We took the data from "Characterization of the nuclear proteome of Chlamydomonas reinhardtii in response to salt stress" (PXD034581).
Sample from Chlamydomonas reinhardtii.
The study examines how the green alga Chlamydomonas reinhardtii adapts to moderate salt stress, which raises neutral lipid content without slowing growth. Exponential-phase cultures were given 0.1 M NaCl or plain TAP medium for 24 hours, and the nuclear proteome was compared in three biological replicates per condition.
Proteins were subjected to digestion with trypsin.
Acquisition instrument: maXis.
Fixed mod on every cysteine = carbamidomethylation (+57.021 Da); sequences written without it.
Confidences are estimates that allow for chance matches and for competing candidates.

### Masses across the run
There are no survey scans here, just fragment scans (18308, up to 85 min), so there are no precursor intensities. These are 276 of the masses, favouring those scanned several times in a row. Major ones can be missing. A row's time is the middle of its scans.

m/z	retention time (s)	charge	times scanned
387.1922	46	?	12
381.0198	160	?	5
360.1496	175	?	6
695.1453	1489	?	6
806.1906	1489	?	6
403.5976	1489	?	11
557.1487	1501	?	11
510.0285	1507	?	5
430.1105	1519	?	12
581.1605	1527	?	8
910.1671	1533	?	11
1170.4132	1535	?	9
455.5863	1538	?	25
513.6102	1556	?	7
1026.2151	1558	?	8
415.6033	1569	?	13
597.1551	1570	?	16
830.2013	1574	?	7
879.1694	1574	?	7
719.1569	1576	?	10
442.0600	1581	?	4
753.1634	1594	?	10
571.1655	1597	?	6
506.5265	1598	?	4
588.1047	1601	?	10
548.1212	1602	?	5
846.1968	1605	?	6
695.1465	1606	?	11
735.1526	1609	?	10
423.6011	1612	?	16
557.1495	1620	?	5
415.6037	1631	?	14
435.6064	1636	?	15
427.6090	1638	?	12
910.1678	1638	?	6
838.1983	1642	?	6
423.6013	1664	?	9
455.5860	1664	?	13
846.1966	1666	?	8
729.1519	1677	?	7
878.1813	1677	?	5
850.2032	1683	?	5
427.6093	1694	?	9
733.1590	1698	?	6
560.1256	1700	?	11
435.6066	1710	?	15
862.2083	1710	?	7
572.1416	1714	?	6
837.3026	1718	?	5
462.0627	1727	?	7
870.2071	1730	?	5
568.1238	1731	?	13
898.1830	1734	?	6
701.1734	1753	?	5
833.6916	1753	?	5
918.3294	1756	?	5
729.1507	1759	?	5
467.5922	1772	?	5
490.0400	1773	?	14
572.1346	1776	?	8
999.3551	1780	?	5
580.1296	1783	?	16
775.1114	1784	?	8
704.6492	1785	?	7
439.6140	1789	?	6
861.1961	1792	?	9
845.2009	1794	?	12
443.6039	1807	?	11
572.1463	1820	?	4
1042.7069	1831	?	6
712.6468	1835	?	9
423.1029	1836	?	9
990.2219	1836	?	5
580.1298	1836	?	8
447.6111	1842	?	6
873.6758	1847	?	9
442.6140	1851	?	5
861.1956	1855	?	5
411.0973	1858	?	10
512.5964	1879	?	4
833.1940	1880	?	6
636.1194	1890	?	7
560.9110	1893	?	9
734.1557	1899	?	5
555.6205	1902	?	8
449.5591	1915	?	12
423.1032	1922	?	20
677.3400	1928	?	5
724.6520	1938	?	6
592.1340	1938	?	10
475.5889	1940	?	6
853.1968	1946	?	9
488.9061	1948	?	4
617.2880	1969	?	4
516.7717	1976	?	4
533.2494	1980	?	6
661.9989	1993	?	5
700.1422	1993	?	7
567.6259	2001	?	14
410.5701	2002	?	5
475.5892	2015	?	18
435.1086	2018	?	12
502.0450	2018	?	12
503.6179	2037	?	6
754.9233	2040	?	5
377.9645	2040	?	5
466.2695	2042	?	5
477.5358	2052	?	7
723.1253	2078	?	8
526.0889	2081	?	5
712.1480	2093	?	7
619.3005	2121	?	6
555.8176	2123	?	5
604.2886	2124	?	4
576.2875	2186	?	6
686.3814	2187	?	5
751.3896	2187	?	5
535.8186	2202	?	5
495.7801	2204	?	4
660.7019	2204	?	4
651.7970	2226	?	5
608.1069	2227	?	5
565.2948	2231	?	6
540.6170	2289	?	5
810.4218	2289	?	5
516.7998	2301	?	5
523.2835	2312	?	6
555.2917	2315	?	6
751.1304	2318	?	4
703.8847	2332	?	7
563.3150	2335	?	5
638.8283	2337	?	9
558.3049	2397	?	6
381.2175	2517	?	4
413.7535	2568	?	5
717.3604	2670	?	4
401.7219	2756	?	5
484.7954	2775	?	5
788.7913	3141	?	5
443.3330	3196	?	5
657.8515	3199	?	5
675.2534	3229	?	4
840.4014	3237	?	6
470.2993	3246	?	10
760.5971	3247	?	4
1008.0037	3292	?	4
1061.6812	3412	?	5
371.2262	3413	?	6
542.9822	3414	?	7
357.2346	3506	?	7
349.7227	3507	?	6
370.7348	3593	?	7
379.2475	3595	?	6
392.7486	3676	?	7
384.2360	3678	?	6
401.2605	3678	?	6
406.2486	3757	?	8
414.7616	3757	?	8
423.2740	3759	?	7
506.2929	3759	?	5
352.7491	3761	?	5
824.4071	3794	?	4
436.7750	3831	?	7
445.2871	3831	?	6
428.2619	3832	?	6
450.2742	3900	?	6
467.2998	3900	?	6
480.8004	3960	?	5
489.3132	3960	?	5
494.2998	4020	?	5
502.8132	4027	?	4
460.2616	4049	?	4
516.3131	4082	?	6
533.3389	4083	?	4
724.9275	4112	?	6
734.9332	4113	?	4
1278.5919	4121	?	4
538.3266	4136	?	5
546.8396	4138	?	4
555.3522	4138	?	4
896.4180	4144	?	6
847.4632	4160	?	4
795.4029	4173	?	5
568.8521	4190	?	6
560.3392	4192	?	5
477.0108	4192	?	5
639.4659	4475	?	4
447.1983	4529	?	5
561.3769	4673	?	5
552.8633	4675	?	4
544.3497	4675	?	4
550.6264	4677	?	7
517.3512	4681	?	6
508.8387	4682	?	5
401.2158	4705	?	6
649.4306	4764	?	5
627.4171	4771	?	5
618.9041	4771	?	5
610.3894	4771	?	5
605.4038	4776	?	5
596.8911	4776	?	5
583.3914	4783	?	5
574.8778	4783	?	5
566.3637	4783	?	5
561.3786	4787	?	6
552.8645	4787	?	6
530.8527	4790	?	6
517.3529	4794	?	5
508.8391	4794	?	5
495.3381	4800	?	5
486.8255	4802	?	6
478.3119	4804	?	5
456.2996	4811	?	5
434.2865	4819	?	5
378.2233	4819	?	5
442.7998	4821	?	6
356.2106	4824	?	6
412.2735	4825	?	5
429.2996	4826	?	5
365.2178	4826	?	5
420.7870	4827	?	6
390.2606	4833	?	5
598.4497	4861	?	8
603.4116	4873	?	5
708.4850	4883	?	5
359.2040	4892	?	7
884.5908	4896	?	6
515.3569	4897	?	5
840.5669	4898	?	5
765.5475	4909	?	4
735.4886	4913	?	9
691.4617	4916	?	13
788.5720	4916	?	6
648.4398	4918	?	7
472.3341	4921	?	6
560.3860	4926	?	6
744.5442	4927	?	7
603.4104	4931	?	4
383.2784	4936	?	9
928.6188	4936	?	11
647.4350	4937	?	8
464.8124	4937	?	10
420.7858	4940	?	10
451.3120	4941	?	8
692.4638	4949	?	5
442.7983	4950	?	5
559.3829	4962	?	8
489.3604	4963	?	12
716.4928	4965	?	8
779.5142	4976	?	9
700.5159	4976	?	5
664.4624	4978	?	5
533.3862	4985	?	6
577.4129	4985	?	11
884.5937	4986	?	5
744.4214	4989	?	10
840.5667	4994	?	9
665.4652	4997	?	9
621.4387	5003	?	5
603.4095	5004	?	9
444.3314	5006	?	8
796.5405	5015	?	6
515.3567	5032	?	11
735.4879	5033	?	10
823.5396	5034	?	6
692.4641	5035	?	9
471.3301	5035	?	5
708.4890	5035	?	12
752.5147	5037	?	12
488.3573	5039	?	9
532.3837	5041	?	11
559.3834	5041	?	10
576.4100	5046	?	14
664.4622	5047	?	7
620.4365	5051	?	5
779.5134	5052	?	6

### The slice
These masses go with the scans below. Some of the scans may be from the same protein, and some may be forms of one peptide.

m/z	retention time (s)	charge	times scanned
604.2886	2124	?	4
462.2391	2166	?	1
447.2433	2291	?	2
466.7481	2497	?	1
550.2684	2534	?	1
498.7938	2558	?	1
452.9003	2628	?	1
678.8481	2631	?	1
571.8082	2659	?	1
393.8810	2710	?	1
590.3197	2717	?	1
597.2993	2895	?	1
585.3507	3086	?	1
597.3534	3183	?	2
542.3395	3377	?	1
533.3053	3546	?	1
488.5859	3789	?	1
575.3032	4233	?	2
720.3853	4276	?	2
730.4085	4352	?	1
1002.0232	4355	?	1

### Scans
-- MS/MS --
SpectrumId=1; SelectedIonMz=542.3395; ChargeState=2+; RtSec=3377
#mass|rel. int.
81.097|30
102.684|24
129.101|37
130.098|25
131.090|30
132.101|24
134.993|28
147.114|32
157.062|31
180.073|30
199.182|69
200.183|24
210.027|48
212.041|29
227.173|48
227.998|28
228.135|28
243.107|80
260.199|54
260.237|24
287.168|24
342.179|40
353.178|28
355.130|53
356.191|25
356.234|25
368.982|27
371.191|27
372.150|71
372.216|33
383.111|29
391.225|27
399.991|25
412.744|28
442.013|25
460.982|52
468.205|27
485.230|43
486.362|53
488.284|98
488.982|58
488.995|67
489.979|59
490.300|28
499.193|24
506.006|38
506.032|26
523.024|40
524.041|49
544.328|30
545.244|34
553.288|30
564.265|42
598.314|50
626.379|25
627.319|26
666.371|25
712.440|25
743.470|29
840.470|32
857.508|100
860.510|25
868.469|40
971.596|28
Candidate: ILNQELLLK
Conf.: almost certain
Marked peaks: 147.11 (y1) | 260.20 (y2) | 486.36 (y4) | 743.47 (y6) | 857.51 (y7) | 227.17 (b2) | 598.31 (b5) | 129.10 (y1-H2O) | 840.47 (y7-NH3) | 199.18 (a2)

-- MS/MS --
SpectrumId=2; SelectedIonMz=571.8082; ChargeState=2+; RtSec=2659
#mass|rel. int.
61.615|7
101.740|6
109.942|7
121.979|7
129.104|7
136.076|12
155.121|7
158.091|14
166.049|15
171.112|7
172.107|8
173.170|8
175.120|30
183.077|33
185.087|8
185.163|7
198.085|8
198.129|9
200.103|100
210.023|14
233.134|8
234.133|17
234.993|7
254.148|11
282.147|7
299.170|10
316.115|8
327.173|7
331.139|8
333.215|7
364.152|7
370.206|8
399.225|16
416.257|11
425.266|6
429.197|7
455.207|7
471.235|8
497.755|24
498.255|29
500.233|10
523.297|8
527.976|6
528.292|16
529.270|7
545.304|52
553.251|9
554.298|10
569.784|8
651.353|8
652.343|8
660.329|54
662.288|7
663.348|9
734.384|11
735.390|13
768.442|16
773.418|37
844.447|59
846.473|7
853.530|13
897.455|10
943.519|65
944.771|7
Candidate: AQVALDEAAVR
Conf.: almost certain
Marked peaks: 175.12 (y1) | 416.26 (y4) | 545.30 (y5) | 660.33 (y6) | 773.42 (y7) | 844.45 (y8) | 943.52 (y9) | 200.10 (b2) | 299.17 (b3) | 370.21 (b4) | 158.09 (y1-NH3) | 183.08 (b2-NH3) | 282.15 (b3-NH3) | 172.11 (a2) | 171.11 (int VA) | 316.12 (int DEA) | 399.23 (int VALD) | 429.20 (int ALDE)

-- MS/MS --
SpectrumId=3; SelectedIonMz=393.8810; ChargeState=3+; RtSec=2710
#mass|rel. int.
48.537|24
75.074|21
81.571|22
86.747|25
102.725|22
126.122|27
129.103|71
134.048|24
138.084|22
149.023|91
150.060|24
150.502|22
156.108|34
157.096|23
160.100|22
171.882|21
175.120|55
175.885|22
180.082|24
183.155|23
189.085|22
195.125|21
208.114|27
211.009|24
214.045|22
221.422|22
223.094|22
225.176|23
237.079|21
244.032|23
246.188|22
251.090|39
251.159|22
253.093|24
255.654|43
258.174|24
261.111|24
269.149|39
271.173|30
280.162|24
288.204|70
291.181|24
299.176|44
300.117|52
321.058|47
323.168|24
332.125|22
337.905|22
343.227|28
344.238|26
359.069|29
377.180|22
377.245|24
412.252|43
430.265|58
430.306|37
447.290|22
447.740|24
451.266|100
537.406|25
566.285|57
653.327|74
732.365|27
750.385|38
Candidate: STKLPSDYLR
Conf.: almost certain
Marked peaks: 175.12 (y1) | 288.20 (y2) | 451.27 (y3) | 566.29 (y4) | 653.33 (y5) | 750.39 (y6) | 189.09 (b2) | 430.27 (b4) | 271.17 (y2-NH3) | 732.37 (y6-H2O) | 299.18 (b3-H2O) | 412.25 (b4-H2O) | 255.65 (b5-NH3 2+) | 300.12 (int PSD)

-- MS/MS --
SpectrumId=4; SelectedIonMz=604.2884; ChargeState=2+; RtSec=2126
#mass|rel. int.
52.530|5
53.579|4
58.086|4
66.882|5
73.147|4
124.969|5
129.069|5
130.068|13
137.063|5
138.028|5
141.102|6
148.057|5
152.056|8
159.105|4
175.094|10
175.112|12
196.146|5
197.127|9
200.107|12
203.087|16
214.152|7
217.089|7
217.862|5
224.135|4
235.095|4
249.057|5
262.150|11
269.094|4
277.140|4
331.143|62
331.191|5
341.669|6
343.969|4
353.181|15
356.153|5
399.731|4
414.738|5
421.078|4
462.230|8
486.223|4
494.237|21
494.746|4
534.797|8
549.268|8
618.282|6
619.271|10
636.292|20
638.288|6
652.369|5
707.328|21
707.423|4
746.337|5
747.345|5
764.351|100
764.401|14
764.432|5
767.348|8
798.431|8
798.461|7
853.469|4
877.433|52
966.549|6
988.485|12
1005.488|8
Candidate: MAQIGASSAESR
Conf.: almost certain
Marked peaks: 262.15 (y2) | 462.23 (y4) | 549.27 (y5) | 636.29 (y6) | 707.33 (y7) | 764.35 (y8) | 877.43 (y9) | 1005.49 (y10) | 203.09 (b2) | 331.14 (b3) | 746.34 (b8) | 618.28 (y6-H2O) | 619.27 (y6-NH3) | 494.24 (y10-H2O 2+)

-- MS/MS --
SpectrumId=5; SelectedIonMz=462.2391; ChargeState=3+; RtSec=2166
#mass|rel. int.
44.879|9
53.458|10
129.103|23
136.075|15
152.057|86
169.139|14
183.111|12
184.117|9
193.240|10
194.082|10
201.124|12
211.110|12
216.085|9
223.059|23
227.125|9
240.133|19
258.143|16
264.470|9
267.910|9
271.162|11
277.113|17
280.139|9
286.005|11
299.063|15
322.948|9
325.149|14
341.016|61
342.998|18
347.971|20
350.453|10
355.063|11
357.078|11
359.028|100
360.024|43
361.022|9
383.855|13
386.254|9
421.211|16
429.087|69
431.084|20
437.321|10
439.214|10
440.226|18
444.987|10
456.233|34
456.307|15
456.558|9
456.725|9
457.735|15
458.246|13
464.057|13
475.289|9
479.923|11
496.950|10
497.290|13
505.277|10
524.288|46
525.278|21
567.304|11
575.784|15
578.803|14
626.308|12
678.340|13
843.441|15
Candidate: EVNKAFEKYEK
Conf.: more likely than not
Marked peaks: 439.21 (y3) | 567.30 (y4) | 843.44 (y6) | 457.74 (y7 2+) | 578.80 (y9 2+) | 129.10 (y1-H2O) | 258.14 (y2-H2O) | 421.21 (y3-H2O) | 678.34 (y5-H2O) | 211.11 (b2-H2O) | 325.15 (b3-H2O) | 227.13 (b4-H2O 2+) | 524.29 (b5-H2O) | 201.12 (a2) | 456.23 (precursor-H2O 3+) | 456.56 (precursor-NH3 3+) | 136.08 (Imm-Y)

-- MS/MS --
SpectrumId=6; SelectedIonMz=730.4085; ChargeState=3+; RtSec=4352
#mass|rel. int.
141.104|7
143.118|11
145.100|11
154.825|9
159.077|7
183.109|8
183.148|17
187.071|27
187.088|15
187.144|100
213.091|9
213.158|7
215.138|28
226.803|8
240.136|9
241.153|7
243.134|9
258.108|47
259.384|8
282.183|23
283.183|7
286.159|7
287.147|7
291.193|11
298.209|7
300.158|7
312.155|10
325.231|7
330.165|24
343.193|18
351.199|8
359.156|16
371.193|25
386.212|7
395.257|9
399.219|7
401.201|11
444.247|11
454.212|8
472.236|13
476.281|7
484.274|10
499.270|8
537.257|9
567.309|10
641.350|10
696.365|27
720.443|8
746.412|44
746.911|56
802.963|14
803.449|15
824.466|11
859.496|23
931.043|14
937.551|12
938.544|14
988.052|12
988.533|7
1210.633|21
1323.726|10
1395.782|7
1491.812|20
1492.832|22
Candidate: TLDAALLPALSADLKGYLSTR
Conf.: almost certain
Marked peaks: 476.28 (y4) | 696.37 (y6) | 824.47 (y7) | 937.55 (y8) | 1210.63 (y11) | 1323.73 (y12) | 1491.81 (y14) | 746.41 (y14 2+) | 802.96 (y15 2+) | 859.50 (y16 2+) | 988.05 (y19 2+) | 215.14 (b2) | 330.17 (b3) | 401.20 (b4) | 472.24 (b5) | 312.16 (b3-H2O) | 567.31 (b6-H2O) | 187.14 (a2) | 444.25 (a5) | 159.08 (int SA) | 187.07 (int DA) | 258.11 (int DAA) | 298.21 (int ALL) | 371.19 (int LDAA) | 746.91 (y14 2+ iso1)

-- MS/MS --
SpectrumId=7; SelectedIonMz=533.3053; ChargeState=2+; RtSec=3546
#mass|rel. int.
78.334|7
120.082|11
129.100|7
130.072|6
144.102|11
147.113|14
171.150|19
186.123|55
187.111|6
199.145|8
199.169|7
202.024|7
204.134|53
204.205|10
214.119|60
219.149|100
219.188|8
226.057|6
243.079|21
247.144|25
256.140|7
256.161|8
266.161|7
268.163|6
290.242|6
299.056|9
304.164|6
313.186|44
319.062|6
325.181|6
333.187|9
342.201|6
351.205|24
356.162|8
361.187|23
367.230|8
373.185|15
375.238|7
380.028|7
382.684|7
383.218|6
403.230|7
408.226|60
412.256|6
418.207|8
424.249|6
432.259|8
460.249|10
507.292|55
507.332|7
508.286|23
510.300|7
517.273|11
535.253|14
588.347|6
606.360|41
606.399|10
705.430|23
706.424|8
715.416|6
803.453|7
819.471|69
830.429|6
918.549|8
Candidate: FVNVVVGFGK
Conf.: almost certain
Marked peaks: 147.11 (y1) | 204.13 (y2) | 351.21 (y3) | 408.23 (y4) | 507.29 (y5) | 606.36 (y6) | 705.43 (y7) | 819.47 (y8) | 918.55 (y9) | 247.14 (b2) | 361.19 (b3) | 460.25 (b4) | 715.42 (b7) | 186.12 (y2-H2O) | 187.11 (y2-NH3) | 219.15 (a2) | 333.19 (a3) | 432.26 (a4) | 171.15 (int VV-CO) | 199.15 (int VV) | 214.12 (int VN) | 304.16 (int VGF) | 313.19 (int VNV) | 412.26 (int VNVV) | 120.08 (Imm-F)

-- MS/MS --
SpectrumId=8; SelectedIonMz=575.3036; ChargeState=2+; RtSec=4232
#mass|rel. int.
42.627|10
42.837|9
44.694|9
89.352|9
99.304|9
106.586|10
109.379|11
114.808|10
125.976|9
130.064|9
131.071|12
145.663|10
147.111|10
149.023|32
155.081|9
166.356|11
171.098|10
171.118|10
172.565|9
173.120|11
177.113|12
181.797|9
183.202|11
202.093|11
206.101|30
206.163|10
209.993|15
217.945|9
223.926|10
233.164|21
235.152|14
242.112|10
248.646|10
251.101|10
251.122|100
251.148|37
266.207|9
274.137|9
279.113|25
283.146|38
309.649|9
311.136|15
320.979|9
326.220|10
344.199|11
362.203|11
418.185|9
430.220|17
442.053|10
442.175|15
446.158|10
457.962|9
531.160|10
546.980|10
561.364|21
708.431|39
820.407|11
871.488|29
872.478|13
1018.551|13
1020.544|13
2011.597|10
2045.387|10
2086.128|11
Candidate: MFYFLTLSK
Conf.: almost certain
Marked peaks: 147.11 (y1) | 561.36 (y5) | 708.43 (y6) | 871.49 (y7) | 1018.55 (y8) | 279.11 (b2) | 442.18 (b3) | 251.12 (a2) | 362.20 (int FLT)

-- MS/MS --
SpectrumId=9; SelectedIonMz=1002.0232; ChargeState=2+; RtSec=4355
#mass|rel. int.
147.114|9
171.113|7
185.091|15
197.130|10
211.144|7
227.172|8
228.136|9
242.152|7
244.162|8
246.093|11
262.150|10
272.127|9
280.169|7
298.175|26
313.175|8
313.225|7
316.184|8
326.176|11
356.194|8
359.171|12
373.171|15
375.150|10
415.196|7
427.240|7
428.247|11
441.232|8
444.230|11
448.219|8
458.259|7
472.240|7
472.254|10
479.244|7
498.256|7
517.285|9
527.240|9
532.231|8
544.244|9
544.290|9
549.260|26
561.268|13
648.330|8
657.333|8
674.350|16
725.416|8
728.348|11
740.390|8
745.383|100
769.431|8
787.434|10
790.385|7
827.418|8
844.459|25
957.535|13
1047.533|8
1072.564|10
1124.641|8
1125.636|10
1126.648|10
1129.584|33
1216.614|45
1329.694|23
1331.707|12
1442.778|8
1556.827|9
Candidate: TTLMNLLSGDIVPVTGESR
Conf.: almost certain
Marked peaks: 262.15 (y2) | 448.22 (y4) | 549.26 (y5) | 648.33 (y6) | 745.38 (y7) | 844.46 (y8) | 957.54 (y9) | 1072.56 (y10) | 1129.58 (y11) | 1216.61 (y12) | 1329.69 (y13) | 1442.78 (y14) | 1556.83 (y15) | 316.18 (b3) | 561.27 (b5) | 674.35 (b6) | 787.43 (b7) | 532.23 (y5-NH3) | 728.35 (y7-NH3) | 827.42 (y8-NH3) | 185.09 (b2-H2O) | 298.18 (b3-H2O) | 544.24 (b5-NH3) | 657.33 (b6-NH3) | 769.43 (b7-H2O) | 197.13 (int VP) | 373.17 (int LSGD) | 375.15 (int TGES) | 428.25 (int NLLS) | 472.25 (int LMNL)

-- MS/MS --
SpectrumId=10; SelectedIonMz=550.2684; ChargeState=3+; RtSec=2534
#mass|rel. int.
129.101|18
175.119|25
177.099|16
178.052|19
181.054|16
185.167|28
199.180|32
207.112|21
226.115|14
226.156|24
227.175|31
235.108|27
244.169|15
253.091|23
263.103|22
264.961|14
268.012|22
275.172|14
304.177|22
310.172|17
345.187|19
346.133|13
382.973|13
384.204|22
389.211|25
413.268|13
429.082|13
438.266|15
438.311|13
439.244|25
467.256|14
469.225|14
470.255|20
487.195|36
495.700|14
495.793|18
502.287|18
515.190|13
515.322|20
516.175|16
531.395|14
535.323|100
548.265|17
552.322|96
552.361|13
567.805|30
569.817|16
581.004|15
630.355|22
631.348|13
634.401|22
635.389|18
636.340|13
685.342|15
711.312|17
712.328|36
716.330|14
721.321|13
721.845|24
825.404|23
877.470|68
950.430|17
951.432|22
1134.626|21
Candidate: FDDHPVLKTEYER
Conf.: highly likely
Marked peaks: 175.12 (y1) | 825.40 (y6) | 1134.63 (y9) | 567.81 (y9 2+) | 636.34 (y10 2+) | 263.10 (b2) | 515.19 (b4) | 711.31 (b6) | 685.34 (y11-NH3 2+) | 235.11 (a2) | 487.20 (a4)

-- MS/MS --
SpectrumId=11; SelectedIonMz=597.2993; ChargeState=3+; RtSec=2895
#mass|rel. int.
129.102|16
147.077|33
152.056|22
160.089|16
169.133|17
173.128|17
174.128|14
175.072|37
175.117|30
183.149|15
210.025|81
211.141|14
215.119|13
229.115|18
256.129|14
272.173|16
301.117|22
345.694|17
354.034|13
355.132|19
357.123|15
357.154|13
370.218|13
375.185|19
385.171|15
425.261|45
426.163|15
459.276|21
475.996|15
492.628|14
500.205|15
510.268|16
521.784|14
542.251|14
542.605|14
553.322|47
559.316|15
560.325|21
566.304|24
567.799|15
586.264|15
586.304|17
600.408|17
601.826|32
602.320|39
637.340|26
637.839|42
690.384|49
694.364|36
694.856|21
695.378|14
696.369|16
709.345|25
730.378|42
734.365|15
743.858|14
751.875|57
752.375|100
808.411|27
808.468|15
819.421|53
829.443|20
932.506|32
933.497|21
Candidate: SSLDNAAAQLEHQHLR
Conf.: almost certain
Marked peaks: 175.12 (y1) | 425.26 (y3) | 553.32 (y4) | 690.38 (y5) | 345.69 (y5 2+) | 819.42 (y6) | 932.51 (y7) | 566.30 (y9 2+) | 601.83 (y10 2+) | 637.34 (y11 2+) | 694.36 (y12 2+) | 751.88 (y13 2+) | 808.41 (y14 2+) | 175.07 (b2) | 521.78 (y8-H2O 2+) | 385.17 (b4-H2O) | 500.21 (b5-NH3) | 147.08 (a2) | 301.12 (int DNA) | 752.38 (y13 2+ iso1)

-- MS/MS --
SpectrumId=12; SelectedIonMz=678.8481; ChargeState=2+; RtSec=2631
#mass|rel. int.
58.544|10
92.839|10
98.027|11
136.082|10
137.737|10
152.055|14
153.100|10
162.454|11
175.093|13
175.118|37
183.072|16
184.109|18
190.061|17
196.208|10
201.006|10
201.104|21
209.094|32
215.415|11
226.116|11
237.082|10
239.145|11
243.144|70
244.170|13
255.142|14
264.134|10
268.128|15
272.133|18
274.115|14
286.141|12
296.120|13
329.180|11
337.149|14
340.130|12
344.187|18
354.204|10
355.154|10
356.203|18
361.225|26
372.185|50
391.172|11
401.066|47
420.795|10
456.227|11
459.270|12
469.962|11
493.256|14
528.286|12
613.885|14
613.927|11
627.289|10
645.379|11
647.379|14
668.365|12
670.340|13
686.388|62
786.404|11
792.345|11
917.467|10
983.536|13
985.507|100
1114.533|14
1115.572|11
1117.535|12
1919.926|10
Candidate: NKEPMAPLDSVR
Conf.: highly likely
Marked peaks: 175.12 (y1) | 985.51 (y9) | 493.26 (y9 2+) | 243.14 (b2) | 372.19 (b3) | 668.37 (y6-H2O) | 226.12 (b2-NH3) | 344.19 (a3) | 670.34 (precursor-NH3 2+)

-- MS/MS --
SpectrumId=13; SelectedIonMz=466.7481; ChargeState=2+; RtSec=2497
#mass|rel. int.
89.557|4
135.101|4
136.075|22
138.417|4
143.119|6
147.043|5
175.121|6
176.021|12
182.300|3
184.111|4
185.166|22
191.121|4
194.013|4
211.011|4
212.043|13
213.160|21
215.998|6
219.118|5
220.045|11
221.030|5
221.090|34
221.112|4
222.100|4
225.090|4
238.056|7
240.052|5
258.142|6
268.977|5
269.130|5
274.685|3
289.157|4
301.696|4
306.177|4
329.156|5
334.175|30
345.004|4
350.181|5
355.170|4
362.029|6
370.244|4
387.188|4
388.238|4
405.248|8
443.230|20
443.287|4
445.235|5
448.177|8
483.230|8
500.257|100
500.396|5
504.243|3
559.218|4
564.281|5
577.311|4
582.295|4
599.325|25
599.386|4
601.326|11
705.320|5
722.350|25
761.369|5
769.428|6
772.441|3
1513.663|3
Candidate: YGLVGPNGR
Conf.: almost certain
Marked peaks: 175.12 (y1) | 443.23 (y4) | 500.26 (y5) | 599.33 (y6) | 769.43 (y8) | 221.09 (b2) | 334.18 (b3) | 329.16 (y3-NH3) | 483.23 (y5-NH3) | 582.30 (y6-NH3) | 306.18 (a3) | 185.17 (int LV-CO) | 213.16 (int LV) | 136.08 (Imm-Y)

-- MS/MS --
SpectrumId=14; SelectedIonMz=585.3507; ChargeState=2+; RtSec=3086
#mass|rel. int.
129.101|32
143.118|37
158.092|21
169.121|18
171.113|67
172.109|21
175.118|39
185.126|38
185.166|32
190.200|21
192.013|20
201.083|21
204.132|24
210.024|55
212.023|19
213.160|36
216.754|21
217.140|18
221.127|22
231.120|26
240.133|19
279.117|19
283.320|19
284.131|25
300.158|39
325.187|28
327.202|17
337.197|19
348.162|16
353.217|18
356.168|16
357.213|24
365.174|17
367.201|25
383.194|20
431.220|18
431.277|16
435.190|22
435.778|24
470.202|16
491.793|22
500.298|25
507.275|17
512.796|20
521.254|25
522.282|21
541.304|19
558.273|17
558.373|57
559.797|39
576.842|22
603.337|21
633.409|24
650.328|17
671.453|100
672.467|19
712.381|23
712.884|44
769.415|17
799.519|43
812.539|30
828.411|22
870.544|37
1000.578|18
Candidate: GLEAQLAALRK
Conf.: almost certain
Marked peaks: 558.37 (y5) | 671.45 (y6) | 799.52 (y7) | 870.54 (y8) | 435.78 (y8 2+) | 500.30 (y9 2+) | 171.11 (b2) | 300.16 (b3) | 129.10 (y1-H2O) | 491.79 (y9-NH3 2+) | 143.12 (a2) | 576.84 (precursor-NH3 2+)

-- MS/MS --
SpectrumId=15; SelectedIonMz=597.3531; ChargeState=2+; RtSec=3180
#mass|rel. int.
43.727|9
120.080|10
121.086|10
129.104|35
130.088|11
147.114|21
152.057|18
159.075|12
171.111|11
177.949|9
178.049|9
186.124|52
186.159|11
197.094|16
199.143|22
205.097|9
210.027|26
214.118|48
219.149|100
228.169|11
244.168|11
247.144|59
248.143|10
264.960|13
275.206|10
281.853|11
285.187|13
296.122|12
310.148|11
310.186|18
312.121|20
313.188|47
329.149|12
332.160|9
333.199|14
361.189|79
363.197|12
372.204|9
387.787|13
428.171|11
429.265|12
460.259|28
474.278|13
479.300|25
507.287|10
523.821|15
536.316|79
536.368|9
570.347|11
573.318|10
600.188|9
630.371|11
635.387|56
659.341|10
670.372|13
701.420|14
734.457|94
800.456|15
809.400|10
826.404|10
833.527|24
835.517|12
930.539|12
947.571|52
Compared with scan 7, this peptide measures about 128.10 Da heavier. The peaks in common include that scan's b2, b3, b4 and y1. Shifted by that mass: scan 7's y3 to 479.30 (y4 here), y4 to 536.32 (y5 here), y5 to 635.39 (y6 here), y6 to 734.46 (y7 here), y7 to 833.53 (y8 here).
Candidate: FVNVVVGFGKK
Conf.: almost certain
Marked peaks: 147.11 (y1) | 275.21 (y2) | 479.30 (y4) | 536.32 (y5) | 635.39 (y6) | 734.46 (y7) | 833.53 (y8) | 947.57 (y9) | 523.82 (y10 2+) | 247.14 (b2) | 361.19 (b3) | 460.26 (b4) | 129.10 (y1-H2O) | 130.09 (y1-NH3) | 930.54 (y9-NH3) | 219.15 (a2) | 333.20 (a3) | 186.12 (int GK) | 199.14 (int VV) | 205.10 (int GF) | 214.12 (int VN) | 313.19 (int VNV) | 120.08 (Imm-F)

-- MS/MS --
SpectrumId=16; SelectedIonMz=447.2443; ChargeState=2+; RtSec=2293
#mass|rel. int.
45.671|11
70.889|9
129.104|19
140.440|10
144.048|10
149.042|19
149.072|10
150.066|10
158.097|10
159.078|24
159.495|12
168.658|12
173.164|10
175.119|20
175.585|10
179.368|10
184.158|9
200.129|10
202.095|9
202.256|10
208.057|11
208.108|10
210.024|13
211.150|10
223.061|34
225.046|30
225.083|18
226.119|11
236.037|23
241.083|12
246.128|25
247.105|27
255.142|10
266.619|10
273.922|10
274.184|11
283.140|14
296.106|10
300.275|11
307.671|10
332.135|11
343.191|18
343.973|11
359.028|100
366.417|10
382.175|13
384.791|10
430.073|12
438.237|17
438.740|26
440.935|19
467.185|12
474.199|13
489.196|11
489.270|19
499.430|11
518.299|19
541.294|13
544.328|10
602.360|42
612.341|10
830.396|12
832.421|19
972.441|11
Candidate: QYLSQVR
Conf.: highly likely
Marked peaks: 175.12 (y1) | 274.18 (y2) | 489.27 (y4) | 602.36 (y5) | 438.24 (precursor-H2O 2+) | 438.74 (precursor-NH3 2+)

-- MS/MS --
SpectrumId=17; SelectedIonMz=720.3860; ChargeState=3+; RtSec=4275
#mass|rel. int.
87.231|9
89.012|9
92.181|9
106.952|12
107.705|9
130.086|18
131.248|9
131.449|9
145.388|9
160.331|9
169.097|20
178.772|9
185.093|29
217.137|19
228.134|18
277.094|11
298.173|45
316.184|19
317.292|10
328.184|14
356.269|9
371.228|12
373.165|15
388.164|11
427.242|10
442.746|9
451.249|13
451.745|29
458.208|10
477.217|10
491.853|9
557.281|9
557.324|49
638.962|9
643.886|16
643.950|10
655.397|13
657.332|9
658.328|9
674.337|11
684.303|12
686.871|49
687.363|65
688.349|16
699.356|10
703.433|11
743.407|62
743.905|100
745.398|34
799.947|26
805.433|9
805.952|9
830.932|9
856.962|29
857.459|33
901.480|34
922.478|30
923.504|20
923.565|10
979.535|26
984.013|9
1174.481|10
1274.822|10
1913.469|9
Candidate: TTLMNLLSGDIVPVTGESRR
Conf.: highly likely
Marked peaks: 901.48 (y8) | 451.25 (y8 2+) | 557.32 (y10 2+) | 686.87 (y13 2+) | 743.41 (y14 2+) | 799.95 (y15 2+) | 856.96 (y16 2+) | 922.48 (y17 2+) | 316.18 (b3) | 687.36 (y6-H2O) | 688.35 (y6-NH3) | 185.09 (b2-H2O) | 298.17 (b3-H2O) | 657.33 (b6-NH3) | 857.46 (b8-NH3) | 984.01 (b19-H2O 2+) | 228.13 (int NL) | 328.18 (int DIV) | 371.23 (int LLSG) | 743.91 (y14 2+ iso1)

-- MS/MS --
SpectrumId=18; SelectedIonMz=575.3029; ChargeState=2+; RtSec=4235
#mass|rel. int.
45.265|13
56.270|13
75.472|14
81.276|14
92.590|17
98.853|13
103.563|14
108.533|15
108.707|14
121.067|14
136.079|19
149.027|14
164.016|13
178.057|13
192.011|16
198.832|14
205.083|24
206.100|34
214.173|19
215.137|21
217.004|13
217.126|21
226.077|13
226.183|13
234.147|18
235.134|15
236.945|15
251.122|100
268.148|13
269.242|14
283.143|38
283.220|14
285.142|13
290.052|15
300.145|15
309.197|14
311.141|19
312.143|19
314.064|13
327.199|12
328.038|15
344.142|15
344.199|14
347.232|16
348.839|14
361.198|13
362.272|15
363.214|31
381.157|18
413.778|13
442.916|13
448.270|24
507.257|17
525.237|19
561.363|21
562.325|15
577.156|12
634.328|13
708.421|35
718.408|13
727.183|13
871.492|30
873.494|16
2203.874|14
Same precursor as scan 8 and at about the same time. Recurring here: scan 8's y5, y6 and y7.
Candidate: MFYFLTLSK
Conf.: almost certain
Marked peaks: 234.15 (y2) | 347.23 (y3) | 448.27 (y4) | 561.36 (y5) | 708.42 (y6) | 871.49 (y7) | 251.12 (a2)

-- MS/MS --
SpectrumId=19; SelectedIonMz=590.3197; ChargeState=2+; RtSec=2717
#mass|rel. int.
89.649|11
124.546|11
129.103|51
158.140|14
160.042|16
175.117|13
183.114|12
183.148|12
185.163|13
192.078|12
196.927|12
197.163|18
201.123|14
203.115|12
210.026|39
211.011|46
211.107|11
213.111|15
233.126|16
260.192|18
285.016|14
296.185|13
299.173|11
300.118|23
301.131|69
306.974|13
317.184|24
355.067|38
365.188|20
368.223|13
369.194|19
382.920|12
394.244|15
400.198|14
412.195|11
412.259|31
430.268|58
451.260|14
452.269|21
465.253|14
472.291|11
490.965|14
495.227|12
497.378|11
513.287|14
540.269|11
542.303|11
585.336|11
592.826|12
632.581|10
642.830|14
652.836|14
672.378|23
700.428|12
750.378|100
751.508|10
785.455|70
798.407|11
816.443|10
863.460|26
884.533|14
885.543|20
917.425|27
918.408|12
The same neutral mass as scan 3, in a different charge state and at about the same time. Shared peaks include scan 3's b4, y1, y3 and y6.
Candidate: STKLPSDYLR
Conf.: highly likely
Marked peaks: 175.12 (y1) | 451.26 (y3) | 750.38 (y6) | 863.46 (y7) | 317.18 (b3) | 430.27 (b4) | 365.19 (b7 2+) | 299.17 (b3-H2O) | 412.26 (b4-H2O) | 300.12 (int PSD)

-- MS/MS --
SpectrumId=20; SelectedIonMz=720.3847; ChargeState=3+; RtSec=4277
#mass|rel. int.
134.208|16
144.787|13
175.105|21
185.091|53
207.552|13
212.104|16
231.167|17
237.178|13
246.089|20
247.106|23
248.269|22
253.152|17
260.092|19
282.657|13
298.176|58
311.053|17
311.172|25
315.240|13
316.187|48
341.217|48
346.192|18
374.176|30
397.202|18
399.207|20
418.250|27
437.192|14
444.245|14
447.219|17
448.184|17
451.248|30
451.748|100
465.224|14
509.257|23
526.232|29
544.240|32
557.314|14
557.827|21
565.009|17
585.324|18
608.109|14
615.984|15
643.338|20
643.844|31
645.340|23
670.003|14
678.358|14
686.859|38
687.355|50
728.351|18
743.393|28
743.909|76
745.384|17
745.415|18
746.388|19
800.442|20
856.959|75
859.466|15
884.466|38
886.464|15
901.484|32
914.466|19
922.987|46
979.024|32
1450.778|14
The same precursor as scan 17 and at about the same time. The peaks in common include scan 17's b3, y8, y8 2+, y10 2+, y13 2+, y14 2+ and y16 2+.
Candidate: TTLMNLLSGDIVPVTGESRR
Conf.: highly likely
Marked peaks: 418.25 (y3) | 901.48 (y8) | 451.25 (y8 2+) | 557.31 (y10 2+) | 643.34 (y12 2+) | 686.86 (y13 2+) | 743.39 (y14 2+) | 856.96 (y16 2+) | 979.02 (y18 2+) | 316.19 (b3) | 447.22 (b4) | 687.36 (y6-H2O) | 884.47 (y8-NH3) | 678.36 (y13-NH3 2+) | 185.09 (b2-H2O) | 298.18 (b3-H2O) | 544.24 (b5-NH3) | 914.47 (b9-NH3) | 175.11 (a2) | 341.22 (int NLL) | 643.84 (y12 2+ iso1)

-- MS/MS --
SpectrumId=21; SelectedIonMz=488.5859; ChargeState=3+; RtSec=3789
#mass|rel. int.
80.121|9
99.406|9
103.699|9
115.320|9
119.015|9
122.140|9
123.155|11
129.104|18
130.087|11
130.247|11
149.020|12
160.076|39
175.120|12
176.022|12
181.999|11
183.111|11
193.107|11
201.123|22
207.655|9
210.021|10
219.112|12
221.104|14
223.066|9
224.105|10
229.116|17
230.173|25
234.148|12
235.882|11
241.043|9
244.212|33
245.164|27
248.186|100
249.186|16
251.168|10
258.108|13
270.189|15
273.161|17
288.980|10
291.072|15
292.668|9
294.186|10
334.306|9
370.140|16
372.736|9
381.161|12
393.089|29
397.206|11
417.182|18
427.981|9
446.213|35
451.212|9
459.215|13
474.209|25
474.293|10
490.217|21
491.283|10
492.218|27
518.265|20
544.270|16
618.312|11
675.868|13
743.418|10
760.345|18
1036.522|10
Candidate: LDLSKFTDSYFK
Conf.: more likely than not
Marked peaks: 544.27 (y4) | 760.35 (y6) | 518.27 (y8 2+) | 618.31 (y10 2+) | 229.12 (b2) | 130.09 (y1-NH3) | 201.12 (a2)

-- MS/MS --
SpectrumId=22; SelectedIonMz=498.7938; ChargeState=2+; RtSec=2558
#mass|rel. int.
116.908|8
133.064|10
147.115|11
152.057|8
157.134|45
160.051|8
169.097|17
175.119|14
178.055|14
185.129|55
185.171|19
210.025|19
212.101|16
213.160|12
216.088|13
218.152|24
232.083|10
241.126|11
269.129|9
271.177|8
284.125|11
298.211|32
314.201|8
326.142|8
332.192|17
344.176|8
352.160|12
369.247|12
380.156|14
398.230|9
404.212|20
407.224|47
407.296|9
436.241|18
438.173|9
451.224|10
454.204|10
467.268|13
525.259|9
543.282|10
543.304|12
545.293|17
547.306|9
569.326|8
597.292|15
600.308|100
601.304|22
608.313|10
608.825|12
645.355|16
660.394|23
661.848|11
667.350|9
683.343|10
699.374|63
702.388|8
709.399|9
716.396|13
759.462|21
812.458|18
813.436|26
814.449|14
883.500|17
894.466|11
Candidate: IAIVGPNGAGK
Conf.: almost certain
Marked peaks: 147.12 (y1) | 332.19 (y4) | 543.28 (y6) | 600.31 (y7) | 699.37 (y8) | 812.46 (y9) | 883.50 (y10) | 185.13 (b2) | 298.21 (b3) | 157.13 (a2) | 326.14 (int GPNG)

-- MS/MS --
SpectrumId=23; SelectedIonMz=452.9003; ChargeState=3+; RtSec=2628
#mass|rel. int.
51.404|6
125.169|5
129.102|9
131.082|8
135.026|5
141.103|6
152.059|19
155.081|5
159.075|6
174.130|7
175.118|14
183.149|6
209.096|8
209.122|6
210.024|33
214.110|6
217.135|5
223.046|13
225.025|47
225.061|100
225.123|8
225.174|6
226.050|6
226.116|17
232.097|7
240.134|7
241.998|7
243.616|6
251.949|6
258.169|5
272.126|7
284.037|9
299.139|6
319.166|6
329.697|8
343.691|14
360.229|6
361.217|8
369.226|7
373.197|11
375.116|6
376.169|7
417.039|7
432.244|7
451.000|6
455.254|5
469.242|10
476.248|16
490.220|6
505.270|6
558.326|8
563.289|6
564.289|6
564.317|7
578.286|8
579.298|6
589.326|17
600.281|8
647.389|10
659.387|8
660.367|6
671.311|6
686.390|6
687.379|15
Candidate: NKEPMAPLDSVR
Conf.: almost certain
Marked peaks: 175.12 (y1) | 361.22 (y3) | 476.25 (y4) | 589.33 (y5) | 686.39 (y6) | 343.69 (y6 2+) | 469.24 (b4) | 600.28 (b5) | 671.31 (b6) | 226.12 (b2-NH3) | 376.17 (b7-NH3 2+) | 490.22 (b9-NH3 2+)

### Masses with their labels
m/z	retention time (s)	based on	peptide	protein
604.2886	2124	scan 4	MAQIGASSAESR	ABC transporter domain-containing protein (A0A2K3E754)
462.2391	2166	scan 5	EVNKAFEKYEK (uncertain)	ABC transporter domain-containing protein (A0A2K3E754), if the peptide is right
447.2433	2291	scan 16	QYLSQVR	Pre-mRNA-splicing factor SPF27 (A0A2K3CNP4)
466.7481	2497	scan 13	YGLVGPNGR	ABC transporter domain-containing protein (A0A2K3E754)
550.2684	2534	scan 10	FDDHPVLKTEYER	Pre-mRNA-splicing factor SPF27 (A0A2K3CNP4)
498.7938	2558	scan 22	IAIVGPNGAGK	ABC transporter domain-containing protein (A0A2K3E754)
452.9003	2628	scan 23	NKEPMAPLDSVR	Pre-mRNA-splicing factor SPF27 (A0A2K3CNP4)
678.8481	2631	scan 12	NKEPMAPLDSVR	Pre-mRNA-splicing factor SPF27 (A0A2K3CNP4)
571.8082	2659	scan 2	AQVALDEAAVR	Pre-mRNA-splicing factor SPF27 (A0A2K3CNP4)
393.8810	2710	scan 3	STKLPSDYLR	Pre-mRNA-splicing factor SPF27 (A0A2K3CNP4)
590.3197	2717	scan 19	STKLPSDYLR	Pre-mRNA-splicing factor SPF27 (A0A2K3CNP4)
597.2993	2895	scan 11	SSLDNAAAQLEHQHLR	Pre-mRNA-splicing factor SPF27 (A0A2K3CNP4)
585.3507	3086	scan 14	GLEAQLAALRK	Pre-mRNA-splicing factor SPF27 (A0A2K3CNP4)
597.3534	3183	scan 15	FVNVVVGFGKK	40S ribosomal protein S30 (A8JF66)
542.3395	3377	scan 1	ILNQELLLK	Pre-mRNA-splicing factor SPF27 (A0A2K3CNP4)
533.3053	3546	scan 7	FVNVVVGFGK	40S ribosomal protein S30 (A8JF66)
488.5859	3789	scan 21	LDLSKFTDSYFK (uncertain)	Uncharacterized protein (A8HP90), if the peptide is right
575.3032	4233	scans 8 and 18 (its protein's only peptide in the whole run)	MFYFLTLSK	Uncharacterized protein (A8ISK2) (rests on one peptide)
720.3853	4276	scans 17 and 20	TTLMNLLSGDIVPVTGESRR	ABC transporter domain-containing protein (A0A2K3E754)
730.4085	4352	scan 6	TLDAALLPALSADLKGYLSTR	Uncharacterized protein (A8HP90)
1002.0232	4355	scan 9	TTLMNLLSGDIVPVTGESR	ABC transporter domain-containing protein (A0A2K3E754)

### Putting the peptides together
- Scans 1, 2, 3, 10, 11, 12, 14, 16, 19 and 23: 8 peptides of Pre-mRNA-splicing factor SPF27 (CHLRE_17g697350v5, A0A2K3CNP4). These scans cover residues 58-67, 77-89, 92-103, 122-146, 154-175 and 201-207 of its 303 residues.
- Scans 4, 9, 13, 17, 20 and 22: 5 peptides of ABC transporter domain-containing protein (CHLRE_01g034950v5, A0A2K3E754). These scans cover residues 211-219, 306-317 and 544-574 of its 740 residues. Scan 5 may belong here too.
- Scans 7 and 15: 2 peptides of 40S ribosomal protein S30 (CHLRE_16g666301v5, A8JF66). These scans cover residues 44-54 of its 62 residues.